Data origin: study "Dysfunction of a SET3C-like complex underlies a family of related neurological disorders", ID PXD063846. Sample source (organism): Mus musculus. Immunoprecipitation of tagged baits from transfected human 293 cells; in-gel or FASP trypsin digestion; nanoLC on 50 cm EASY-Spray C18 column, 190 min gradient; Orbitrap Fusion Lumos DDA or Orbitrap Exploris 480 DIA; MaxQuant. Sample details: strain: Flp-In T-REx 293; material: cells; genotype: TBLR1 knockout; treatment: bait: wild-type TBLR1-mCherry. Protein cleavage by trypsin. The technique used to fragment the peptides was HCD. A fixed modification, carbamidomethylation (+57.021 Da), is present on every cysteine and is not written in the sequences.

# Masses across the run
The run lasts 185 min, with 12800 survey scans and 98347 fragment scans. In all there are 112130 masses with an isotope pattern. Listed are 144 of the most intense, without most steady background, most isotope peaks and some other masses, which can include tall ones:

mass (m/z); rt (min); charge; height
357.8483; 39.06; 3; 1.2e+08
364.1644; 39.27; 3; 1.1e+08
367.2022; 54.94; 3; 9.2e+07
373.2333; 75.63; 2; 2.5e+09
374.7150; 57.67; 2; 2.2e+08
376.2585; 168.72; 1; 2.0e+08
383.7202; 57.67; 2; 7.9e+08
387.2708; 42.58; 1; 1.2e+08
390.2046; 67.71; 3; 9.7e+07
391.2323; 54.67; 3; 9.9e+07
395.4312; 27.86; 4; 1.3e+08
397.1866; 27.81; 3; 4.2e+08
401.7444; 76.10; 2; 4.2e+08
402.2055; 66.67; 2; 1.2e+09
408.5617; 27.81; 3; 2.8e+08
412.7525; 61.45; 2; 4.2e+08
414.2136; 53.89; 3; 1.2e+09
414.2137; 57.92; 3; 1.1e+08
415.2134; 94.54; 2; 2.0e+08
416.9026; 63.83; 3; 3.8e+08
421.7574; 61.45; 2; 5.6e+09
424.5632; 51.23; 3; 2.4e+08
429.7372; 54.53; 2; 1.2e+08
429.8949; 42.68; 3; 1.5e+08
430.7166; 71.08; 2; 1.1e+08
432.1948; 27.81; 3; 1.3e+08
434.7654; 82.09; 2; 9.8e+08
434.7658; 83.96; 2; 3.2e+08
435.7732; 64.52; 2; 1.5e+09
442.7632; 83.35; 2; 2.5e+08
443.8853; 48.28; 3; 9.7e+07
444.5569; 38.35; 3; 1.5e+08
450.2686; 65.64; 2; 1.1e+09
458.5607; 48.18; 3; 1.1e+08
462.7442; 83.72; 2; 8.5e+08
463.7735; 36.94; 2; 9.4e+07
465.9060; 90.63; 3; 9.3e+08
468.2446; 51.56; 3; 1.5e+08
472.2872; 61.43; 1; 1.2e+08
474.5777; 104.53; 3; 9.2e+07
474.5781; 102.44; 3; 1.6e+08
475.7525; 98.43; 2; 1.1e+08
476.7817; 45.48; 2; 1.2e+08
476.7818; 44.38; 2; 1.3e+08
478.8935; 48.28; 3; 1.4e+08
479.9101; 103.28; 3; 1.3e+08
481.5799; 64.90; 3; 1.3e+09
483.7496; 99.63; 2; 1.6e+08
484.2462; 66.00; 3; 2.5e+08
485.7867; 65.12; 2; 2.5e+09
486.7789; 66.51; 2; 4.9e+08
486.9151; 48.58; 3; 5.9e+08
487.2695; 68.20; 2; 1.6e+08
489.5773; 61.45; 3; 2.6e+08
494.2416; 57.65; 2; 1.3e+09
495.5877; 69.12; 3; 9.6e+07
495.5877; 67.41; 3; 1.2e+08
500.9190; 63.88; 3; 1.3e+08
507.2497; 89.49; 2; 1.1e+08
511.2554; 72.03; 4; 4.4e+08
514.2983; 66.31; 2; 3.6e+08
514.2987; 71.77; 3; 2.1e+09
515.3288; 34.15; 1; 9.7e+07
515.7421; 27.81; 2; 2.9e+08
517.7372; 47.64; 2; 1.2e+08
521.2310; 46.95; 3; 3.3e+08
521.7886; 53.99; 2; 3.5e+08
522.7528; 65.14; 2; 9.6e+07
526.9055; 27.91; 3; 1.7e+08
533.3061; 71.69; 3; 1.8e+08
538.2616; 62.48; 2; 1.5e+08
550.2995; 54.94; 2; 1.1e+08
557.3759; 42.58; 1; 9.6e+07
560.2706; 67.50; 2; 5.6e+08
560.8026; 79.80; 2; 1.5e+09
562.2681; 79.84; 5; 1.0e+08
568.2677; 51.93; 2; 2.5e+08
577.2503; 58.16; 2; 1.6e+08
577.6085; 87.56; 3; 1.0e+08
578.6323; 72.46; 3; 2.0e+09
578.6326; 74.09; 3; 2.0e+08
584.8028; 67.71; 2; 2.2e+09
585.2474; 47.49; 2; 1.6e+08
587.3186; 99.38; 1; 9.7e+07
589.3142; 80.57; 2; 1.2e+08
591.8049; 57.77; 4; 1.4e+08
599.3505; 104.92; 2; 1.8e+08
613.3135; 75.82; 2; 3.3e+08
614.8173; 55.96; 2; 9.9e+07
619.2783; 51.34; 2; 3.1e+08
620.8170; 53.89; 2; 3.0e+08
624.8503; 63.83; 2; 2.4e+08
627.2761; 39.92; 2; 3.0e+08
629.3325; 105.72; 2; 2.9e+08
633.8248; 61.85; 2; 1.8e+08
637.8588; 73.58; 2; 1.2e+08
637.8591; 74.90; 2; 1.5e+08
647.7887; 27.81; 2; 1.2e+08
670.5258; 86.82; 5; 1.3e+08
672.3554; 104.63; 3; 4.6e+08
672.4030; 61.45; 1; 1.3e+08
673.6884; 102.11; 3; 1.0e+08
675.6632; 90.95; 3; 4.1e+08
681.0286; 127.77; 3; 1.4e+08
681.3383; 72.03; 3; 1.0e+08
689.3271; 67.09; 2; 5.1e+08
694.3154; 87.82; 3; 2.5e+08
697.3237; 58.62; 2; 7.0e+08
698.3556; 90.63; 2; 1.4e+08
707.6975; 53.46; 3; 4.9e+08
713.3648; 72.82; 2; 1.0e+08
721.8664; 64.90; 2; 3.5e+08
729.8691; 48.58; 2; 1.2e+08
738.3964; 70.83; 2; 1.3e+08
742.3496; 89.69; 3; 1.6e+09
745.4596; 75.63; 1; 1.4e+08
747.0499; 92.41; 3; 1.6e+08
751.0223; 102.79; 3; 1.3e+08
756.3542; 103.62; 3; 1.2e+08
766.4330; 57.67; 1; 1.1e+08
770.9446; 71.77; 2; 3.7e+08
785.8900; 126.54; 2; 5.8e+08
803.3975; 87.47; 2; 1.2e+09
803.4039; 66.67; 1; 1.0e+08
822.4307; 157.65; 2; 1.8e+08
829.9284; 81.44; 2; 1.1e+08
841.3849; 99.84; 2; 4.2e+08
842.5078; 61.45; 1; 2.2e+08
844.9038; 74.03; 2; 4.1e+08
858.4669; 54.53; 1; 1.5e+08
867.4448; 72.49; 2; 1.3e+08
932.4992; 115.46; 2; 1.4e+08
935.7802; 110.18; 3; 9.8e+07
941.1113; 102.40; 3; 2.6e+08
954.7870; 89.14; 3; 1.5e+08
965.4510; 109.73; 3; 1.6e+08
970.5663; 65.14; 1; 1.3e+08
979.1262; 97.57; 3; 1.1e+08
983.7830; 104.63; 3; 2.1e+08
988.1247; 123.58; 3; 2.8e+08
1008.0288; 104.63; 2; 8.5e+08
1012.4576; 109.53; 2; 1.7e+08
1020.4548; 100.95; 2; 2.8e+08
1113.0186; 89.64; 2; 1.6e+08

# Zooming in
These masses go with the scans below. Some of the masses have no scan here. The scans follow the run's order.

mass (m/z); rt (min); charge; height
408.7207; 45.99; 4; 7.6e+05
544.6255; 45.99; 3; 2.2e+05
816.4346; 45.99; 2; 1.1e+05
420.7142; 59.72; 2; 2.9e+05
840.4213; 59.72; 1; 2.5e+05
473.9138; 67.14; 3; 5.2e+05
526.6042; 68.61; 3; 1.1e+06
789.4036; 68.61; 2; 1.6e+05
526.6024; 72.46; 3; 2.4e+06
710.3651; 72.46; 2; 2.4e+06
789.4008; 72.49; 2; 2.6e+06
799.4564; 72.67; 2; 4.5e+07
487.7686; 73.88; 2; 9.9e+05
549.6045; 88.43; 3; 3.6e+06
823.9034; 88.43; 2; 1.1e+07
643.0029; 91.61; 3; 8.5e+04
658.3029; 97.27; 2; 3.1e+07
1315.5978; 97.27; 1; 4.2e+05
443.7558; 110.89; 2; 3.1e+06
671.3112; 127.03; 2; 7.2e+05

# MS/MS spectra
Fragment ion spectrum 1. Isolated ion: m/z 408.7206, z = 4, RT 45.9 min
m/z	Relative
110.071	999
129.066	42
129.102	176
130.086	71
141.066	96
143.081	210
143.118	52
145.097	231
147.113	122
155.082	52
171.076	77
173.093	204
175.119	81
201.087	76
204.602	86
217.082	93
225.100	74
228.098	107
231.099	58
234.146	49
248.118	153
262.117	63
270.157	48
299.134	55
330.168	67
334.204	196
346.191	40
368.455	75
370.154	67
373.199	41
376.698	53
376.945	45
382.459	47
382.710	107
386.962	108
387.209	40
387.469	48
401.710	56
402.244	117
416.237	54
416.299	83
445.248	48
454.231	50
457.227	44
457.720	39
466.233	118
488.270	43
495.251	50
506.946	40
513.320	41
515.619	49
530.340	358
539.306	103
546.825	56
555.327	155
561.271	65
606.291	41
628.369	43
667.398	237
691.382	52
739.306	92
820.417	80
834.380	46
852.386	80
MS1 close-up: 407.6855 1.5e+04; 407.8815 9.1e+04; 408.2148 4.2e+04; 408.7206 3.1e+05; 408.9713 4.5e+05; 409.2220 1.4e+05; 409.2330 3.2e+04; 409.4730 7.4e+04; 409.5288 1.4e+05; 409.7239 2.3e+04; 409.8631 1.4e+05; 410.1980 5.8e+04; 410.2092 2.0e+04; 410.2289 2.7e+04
Peak identities:
147.113,y1 +K
416.299,y3 +LR
530.340,y4 +N
667.398,y5 +H
334.204,y5^2
555.327,y9^2
416.237,y10^3 +H
445.248,y11^3 +S
506.946,y14^3 +GGA
171.076,b2 +(+26.02)-SG
228.098,b3 +G
299.134,b4 +A
262.117,b6^2 +SH
739.306,b8 +SE
370.154,b8^2
852.386,b9 +L
129.102,y1-H2O
130.086,y1-NH3
513.320,y4-NH3
834.380,b9-H2O
143.081,a2
129.066,internal-GA
217.082,internal-SE
225.100,internal-SH
330.168,internal-SEL
110.071,immonium H
Possible sequences:
* (+26.02)-SGGASHSELIHNLRK	0.85

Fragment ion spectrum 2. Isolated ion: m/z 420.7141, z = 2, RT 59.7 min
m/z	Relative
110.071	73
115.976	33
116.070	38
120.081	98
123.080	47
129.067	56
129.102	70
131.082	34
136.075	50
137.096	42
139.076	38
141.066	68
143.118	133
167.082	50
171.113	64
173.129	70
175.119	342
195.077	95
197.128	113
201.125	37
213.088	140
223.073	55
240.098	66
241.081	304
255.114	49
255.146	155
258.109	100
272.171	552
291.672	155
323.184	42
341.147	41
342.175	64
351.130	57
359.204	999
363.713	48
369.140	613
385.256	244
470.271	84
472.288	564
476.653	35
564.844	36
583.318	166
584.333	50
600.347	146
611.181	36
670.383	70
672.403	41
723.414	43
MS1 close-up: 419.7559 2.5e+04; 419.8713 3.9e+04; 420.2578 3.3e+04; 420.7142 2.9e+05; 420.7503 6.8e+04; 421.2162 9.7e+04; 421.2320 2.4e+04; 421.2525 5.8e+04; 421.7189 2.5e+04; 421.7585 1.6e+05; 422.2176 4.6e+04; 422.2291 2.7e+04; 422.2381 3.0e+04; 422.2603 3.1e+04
Peak identities:
175.119,y1 +R
272.171,y2 +P
359.204,y3 +S
472.288,y4 +L
600.347,y5 +Q
241.081,b2 +(-17.03)-QE
369.140,b3 +Q
255.146,y2-NH3
342.175,y3-NH3
583.318,y5-NH3
291.672,y5-H2O^2
223.073,b2-H2O
351.130,b3-H2O
213.088,a2
341.147,a3
173.129,internal-LS-CO
201.125,internal-LS
240.098,internal-EQ-H2O
258.109,internal-EQ
Possible sequences:
* (-17.03)-QEQLSPR	0.99

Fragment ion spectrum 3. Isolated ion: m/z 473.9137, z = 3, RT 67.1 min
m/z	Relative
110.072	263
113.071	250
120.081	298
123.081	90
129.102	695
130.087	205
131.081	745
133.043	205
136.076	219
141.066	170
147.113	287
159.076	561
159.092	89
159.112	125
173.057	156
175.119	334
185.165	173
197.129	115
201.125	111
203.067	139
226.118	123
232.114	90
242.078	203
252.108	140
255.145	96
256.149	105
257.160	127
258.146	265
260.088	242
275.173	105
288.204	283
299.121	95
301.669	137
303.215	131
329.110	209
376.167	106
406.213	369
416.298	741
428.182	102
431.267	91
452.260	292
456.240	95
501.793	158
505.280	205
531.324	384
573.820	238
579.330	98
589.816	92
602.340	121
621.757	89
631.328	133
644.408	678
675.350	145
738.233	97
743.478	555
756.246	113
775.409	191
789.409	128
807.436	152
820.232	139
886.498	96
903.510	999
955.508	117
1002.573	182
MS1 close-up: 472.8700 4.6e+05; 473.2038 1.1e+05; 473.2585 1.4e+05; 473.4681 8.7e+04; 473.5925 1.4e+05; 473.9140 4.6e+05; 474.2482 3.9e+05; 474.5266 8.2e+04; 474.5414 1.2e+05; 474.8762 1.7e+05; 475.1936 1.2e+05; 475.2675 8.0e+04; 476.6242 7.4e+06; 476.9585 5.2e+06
Peak identities:
147.113,y1 +K
303.215,y2 +R
416.298,y3 +L
531.324,y4 +D
644.408,y5 +L
743.478,y6 +V
903.510,y7 +C
452.260,y7^2
1002.573,y8 +V
501.793,y8^2
573.820,y10^2 +GS
631.328,y11^2 +D
159.076,b2 +AS
129.102,y1-H2O
130.087,y1-NH3
257.160,y4-H2O^2
141.066,b2-H2O
131.081,a2
173.057,internal-DG
203.067,internal-SD
242.078,internal-SDG-H2O
260.088,internal-SDG
133.043,immonium C(cam)
Possible sequences:
* ASDGSVCVLDLRK	0.99

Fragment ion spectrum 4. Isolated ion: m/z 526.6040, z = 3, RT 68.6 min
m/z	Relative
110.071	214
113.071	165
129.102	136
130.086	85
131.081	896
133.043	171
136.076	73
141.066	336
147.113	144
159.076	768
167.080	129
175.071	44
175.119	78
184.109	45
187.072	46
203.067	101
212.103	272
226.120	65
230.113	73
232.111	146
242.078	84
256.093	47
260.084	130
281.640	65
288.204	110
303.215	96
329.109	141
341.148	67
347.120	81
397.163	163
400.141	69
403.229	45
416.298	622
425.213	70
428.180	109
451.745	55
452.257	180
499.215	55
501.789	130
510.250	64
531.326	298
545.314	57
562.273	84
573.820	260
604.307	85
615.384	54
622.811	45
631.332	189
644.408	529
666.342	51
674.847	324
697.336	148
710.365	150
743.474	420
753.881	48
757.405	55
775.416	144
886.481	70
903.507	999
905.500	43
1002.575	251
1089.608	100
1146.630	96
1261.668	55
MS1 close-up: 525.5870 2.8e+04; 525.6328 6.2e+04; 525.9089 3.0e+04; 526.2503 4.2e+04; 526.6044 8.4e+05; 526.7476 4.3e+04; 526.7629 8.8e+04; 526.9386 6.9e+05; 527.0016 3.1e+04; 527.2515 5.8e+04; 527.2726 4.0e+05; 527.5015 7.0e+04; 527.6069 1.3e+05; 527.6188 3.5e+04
Relative to scan 3, the neutral mass is about 158.07 Da heavier. The peaks in common include scan 3's y5, y6, y7, y7^2, y8, y8^2, y10^2 and y11^2.
Peak identities:
147.113,y1 +K
303.215,y2 +R
416.298,y3 +L
531.326,y4 +D
644.408,y5 +L
743.474,y6 +V
903.507,y7 +C
452.257,y7^2
1002.575,y8 +V
501.789,y8^2
1089.608,y9 +S
1146.630,y10 +G
573.820,y10^2
631.332,y11^2 +D
674.847,y12^2 +S
710.365,y13^2 +A
753.881,y14^2 +S
159.076,b2 +AS
230.113,b3 +A
129.102,y1-H2O
130.086,y1-NH3
886.481,y7-NH3
141.066,b2-H2O
212.103,b3-H2O
131.081,a2
175.071,internal-SD-CO
203.067,internal-SD
347.120,internal-SDGS
133.043,immonium C(cam)
Possible sequences:
* ASASDGSVCVLDLRK	0.99

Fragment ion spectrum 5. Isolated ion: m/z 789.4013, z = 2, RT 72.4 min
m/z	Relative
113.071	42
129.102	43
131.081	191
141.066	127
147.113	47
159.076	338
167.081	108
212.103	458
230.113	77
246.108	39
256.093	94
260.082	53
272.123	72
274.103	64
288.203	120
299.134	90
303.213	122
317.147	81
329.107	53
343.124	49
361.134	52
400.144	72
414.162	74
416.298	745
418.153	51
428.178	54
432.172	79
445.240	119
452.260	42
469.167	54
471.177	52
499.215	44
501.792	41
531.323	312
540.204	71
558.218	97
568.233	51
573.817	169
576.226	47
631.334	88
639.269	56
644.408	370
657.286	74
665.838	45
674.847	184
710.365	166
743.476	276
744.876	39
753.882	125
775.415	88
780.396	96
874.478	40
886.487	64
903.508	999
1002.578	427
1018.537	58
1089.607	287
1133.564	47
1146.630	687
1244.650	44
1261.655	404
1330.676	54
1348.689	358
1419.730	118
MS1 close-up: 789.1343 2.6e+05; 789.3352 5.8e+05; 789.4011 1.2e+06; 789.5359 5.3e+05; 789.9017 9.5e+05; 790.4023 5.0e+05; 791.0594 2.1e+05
The same neutral mass as scan 4, at another charge, but 4 min later. Recurring here: scan 4's y8^2, y9, y10, y10^2, y11^2, y12^2, y13^2 and y14^2.
Peak identities:
147.113,y1 +K
303.213,y2 +R
416.298,y3 +L
531.323,y4 +D
644.408,y5 +L
743.476,y6 +V
903.508,y7 +C
452.260,y7^2
1002.578,y8 +V
501.792,y8^2
1089.607,y9 +S
1146.630,y10 +G
573.817,y10^2
1261.655,y11 +D
631.334,y11^2
1348.689,y12 +S
674.847,y12^2
1419.730,y13 +A
710.365,y13^2
753.882,y14^2 +S
159.076,b2 +AS
230.113,b3 +A
317.147,b4 +S
432.172,b5 +D
576.226,b7 +GS
129.102,y1-H2O
886.487,y7-NH3
1330.676,y12-H2O
665.838,y12-H2O^2
744.876,y14-H2O^2
141.066,b2-H2O
212.103,b3-H2O
299.134,b4-H2O
414.162,b5-H2O
558.218,b7-H2O
657.286,b8-H2O
131.081,a2
780.396,precursor-H2O^2
246.108,internal-SAS
256.093,internal-ASD-H2O
274.103,internal-ASD
361.134,internal-SASD
Possible sequences:
* ASASDGSVCVLDLRK	0.99

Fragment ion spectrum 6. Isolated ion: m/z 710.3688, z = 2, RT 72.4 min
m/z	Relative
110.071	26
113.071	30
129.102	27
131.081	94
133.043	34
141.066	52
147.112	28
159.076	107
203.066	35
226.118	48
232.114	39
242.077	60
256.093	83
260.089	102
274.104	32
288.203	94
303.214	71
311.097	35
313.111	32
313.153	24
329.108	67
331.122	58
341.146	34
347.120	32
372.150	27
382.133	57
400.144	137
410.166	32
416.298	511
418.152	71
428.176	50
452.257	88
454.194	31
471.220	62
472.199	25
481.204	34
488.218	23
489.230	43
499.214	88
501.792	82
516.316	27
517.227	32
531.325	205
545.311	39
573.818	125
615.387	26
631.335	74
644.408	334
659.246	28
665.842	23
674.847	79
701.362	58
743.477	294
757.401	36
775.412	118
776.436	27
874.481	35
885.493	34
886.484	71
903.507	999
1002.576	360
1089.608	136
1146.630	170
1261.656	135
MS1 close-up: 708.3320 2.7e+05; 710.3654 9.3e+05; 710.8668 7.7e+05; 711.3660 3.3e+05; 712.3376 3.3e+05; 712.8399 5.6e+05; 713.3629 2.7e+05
The same neutral mass as scan 3, in a different charge state, but 5 min later. Shared peaks include that scan's y5, y6, y7, y7^2, y8, y8^2, y10^2 and y11^2.
Peak identities:
147.112,y1 +K
303.214,y2 +R
416.298,y3 +L
531.325,y4 +D
644.408,y5 +L
743.477,y6 +V
903.507,y7 +C
452.257,y7^2
1002.576,y8 +V
501.792,y8^2
1089.608,y9 +S
545.311,y9^2
1146.630,y10 +G
573.818,y10^2
1261.656,y11 +D
631.335,y11^2
674.847,y12^2 +S
159.076,b2 +AS
274.104,b3 +D
331.122,b4 +G
418.152,b5 +S
517.227,b6 +V
129.102,y1-H2O
885.493,y7-H2O
886.484,y7-NH3
665.842,y12-H2O^2
141.066,b2-H2O
256.093,b3-H2O
313.111,b4-H2O
400.144,b5-H2O
499.214,b6-H2O
659.246,b7-H2O
131.081,a2
489.230,a6
701.362,precursor-H2O^2
203.066,internal-SD
242.077,internal-SDG-H2O
260.089,internal-SDG
347.120,internal-SDGS
488.218,internal-CVLD
133.043,immonium C(cam)
Possible sequences:
* ASDGSVCVLDLRK	0.99

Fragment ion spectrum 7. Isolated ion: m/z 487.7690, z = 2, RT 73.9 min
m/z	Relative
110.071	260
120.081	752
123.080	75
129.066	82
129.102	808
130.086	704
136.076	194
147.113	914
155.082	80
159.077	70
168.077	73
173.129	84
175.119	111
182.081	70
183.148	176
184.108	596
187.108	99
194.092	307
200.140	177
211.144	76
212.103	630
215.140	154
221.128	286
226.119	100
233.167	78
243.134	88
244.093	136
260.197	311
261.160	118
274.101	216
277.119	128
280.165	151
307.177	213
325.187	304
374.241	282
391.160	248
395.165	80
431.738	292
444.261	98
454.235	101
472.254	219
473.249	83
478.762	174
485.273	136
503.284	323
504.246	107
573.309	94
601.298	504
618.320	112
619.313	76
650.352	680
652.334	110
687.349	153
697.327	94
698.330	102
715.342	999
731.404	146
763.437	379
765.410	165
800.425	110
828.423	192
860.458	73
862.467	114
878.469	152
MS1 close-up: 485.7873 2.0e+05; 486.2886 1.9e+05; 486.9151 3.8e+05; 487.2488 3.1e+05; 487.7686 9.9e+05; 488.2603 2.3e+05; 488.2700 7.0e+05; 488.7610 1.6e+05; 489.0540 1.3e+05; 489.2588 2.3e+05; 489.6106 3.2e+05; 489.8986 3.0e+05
Peak identities:
147.113,y1 +K
260.197,y2 +L
374.241,y3 +N
503.284,y4 +E
650.352,y5 +F
763.437,y6 +I
212.103,b2 +QT(-18.01)
325.187,b3 +I
472.254,b4 +F
601.298,b5 +E
715.342,b6 +N
828.423,b7 +L
129.102,y1-H2O
130.086,y1-NH3
485.273,y4-H2O
194.092,b2-H2O
307.177,b3-H2O
697.327,b6-H2O
184.108,a2
444.261,a4
687.349,a6
800.425,a7
478.762,precursor-H2O^2
233.167,internal-IF-CO
244.093,internal-EN
261.160,internal-IF
277.119,internal-FE
391.160,internal-FEN
504.246,internal-IFEN
120.081,immonium F
Possible sequences:
* QT(-18.01)IFENLK	0.90

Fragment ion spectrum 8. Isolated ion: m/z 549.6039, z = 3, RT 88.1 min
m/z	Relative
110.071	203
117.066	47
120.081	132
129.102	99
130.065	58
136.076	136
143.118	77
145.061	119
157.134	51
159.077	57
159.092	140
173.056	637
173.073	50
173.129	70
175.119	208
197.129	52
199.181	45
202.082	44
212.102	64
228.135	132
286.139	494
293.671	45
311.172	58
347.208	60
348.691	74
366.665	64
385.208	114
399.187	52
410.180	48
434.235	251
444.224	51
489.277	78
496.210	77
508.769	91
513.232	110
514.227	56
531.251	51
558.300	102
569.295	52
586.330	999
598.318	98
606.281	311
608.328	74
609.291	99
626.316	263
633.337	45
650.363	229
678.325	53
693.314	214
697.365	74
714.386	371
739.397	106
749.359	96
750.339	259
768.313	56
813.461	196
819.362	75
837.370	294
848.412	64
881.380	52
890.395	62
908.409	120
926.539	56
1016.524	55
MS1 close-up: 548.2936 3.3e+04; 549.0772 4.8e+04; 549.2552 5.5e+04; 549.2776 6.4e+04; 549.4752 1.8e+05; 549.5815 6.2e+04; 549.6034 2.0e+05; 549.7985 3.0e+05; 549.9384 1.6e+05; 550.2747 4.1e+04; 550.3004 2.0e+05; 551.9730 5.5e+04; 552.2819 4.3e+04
Peak identities:
175.119,y1 +R
347.208,y3 +TA
434.235,y4 +S
606.281,y6 +GD
693.314,y7 +S
750.339,y8 +G
837.370,y9 +S
908.409,y10 +A
212.102,b2 +NP
311.172,b3 +V
513.232,b5 +SD
626.316,b6 +L
739.397,b7 +L
531.251,y5-H2O
366.665,y8-H2O^2
819.362,y9-H2O
410.180,y9-H2O^2
890.395,y10-H2O
496.210,b5-NH3
609.291,b6-NH3
598.318,a6
202.082,internal-GSG
399.187,internal-PVSD
Possible sequences:
* NPVSDLLASGSGDSTAR	0.99

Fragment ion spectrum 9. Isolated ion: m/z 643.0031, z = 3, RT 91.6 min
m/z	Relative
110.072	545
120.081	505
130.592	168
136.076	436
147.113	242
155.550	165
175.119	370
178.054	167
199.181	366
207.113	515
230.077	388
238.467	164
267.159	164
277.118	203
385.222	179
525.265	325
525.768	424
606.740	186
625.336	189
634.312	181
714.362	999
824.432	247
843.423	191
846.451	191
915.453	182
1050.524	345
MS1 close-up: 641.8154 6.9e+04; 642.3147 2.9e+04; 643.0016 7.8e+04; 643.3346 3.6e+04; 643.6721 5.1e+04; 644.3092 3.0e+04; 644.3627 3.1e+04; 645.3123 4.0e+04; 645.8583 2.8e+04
Peak identities: -
Possible sequences: no reliable match

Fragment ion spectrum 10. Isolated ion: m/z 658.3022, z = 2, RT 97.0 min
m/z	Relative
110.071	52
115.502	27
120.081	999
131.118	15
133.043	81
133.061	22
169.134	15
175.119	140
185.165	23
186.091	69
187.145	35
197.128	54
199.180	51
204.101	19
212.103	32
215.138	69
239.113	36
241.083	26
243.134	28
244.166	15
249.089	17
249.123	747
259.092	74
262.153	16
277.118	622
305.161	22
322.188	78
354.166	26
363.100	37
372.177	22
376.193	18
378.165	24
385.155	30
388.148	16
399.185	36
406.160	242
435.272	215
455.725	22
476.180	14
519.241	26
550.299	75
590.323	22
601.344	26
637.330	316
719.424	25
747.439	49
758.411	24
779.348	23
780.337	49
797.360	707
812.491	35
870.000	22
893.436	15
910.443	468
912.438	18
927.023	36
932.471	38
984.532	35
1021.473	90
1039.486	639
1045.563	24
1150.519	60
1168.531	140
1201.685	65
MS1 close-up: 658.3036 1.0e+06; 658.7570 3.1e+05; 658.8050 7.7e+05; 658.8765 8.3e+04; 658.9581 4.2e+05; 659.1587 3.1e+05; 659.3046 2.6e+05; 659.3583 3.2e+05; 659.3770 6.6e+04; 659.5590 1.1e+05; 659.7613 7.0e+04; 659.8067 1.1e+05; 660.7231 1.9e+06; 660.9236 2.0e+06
Peak identities:
175.119,y1 +R
322.188,y2 +F
435.272,y3 +L
550.299,y4 +D
637.330,y5 +S
797.360,y6 +C
399.185,y6^2
910.443,y7 +L
455.725,y7^2
1039.486,y8 +E
1168.531,y9 +E
277.118,b2 +FE
406.160,b3 +E
519.241,b4 +L
305.161,y2-NH3
779.348,y6-H2O
780.337,y6-NH3
1021.473,y8-H2O
1150.519,y9-H2O
388.148,b3-H2O
249.123,a2
378.165,a3
215.138,internal-EL-CO
241.083,internal-EE-H2O
243.134,internal-EL
259.092,internal-EE
354.166,internal-EEL-H2O
363.100,internal-CSD
372.177,internal-EEL
476.180,internal-LCSD
120.081,immonium F
133.043,immonium C(cam)
Possible sequences:
* FEELCSDLFR	0.99

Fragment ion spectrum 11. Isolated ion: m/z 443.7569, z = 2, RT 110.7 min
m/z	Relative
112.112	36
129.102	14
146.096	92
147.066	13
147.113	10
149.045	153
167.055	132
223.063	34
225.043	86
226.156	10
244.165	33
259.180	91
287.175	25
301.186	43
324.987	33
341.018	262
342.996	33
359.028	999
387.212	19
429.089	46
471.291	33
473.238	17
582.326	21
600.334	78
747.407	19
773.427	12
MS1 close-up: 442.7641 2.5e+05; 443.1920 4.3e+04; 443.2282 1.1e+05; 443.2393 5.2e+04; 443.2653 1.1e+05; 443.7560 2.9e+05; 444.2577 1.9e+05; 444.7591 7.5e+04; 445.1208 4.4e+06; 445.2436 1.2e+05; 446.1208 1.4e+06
Peak identities:
147.113,y1 +K
244.165,y2 +P
301.186,y3 +G
471.291,y5 +GL
600.334,y6 +E
747.407,y7 +F
287.175,b2 +(+26.02)-IF
473.238,b4 +EG
129.102,y1-H2O
226.156,y2-H2O
582.326,y6-H2O
112.112,a1
259.180,a2
Possible sequences:
* (+26.02)-IFEGLGPK	0.70

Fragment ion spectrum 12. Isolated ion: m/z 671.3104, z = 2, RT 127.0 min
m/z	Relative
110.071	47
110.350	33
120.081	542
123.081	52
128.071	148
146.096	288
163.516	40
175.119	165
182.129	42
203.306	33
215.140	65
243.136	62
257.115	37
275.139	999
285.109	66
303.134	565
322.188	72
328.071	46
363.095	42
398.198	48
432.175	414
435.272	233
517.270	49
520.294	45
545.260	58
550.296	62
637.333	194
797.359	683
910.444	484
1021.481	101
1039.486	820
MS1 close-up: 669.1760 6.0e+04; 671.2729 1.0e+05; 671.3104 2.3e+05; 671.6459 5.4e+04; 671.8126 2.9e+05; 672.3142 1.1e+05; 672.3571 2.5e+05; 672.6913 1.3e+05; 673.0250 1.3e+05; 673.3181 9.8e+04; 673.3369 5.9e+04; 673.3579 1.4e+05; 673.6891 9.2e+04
Against scan 10, this peptide measures about 26.02 Da heavier. Shared peaks include that scan's y1, y2, y3, y4, y5, y6, y7 and y8. Shifted by that mass: that scan's b2 to 303.134, b3 to 432.175, b4 to 545.260.
Peak identities:
175.119,y1 +R
322.188,y2 +F
435.272,y3 +L
550.296,y4 +D
637.333,y5 +S
797.359,y6 +C
910.444,y7 +L
1039.486,y8 +E
303.134,b2 +(+26.02)-FE
432.175,b3 +E
545.260,b4 +L
1021.481,y8-H2O
146.096,a1
275.139,a2
215.140,internal-EL-CO
243.136,internal-EL
363.095,internal-CSD
120.081,immonium F
Possible sequences:
* (+26.02)-FEELCSDLFR	0.85

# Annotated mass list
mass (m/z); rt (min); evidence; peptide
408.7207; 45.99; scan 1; (+26.02)-SGGASHSELIHNLRK
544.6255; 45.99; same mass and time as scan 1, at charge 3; (+26.02)-SGGASHSELIHNLRK
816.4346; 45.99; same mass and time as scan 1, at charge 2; (+26.02)-SGGASHSELIHNLRK
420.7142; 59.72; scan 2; (-17.03)-QEQLSPR
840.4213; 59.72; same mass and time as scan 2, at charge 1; (-17.03)-QEQLSPR
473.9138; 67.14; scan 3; ASDGSVCVLDLRK
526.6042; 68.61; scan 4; ASASDGSVCVLDLRK
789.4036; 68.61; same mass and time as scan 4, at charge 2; ASASDGSVCVLDLRK
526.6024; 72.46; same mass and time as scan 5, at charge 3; ASASDGSVCVLDLRK
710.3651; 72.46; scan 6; ASDGSVCVLDLRK
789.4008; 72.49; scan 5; ASASDGSVCVLDLRK
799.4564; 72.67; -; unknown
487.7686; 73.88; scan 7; QT(-18.01)IFENLK
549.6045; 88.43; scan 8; NPVSDLLASGSGDSTAR
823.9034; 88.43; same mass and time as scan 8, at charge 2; NPVSDLLASGSGDSTAR
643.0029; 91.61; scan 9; unknown
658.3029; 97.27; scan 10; FEELCSDLFR
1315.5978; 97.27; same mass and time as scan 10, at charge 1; FEELCSDLFR
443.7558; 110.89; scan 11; (+26.02)-IFEGLGPK (uncertain)
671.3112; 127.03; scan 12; (+26.02)-FEELCSDLFR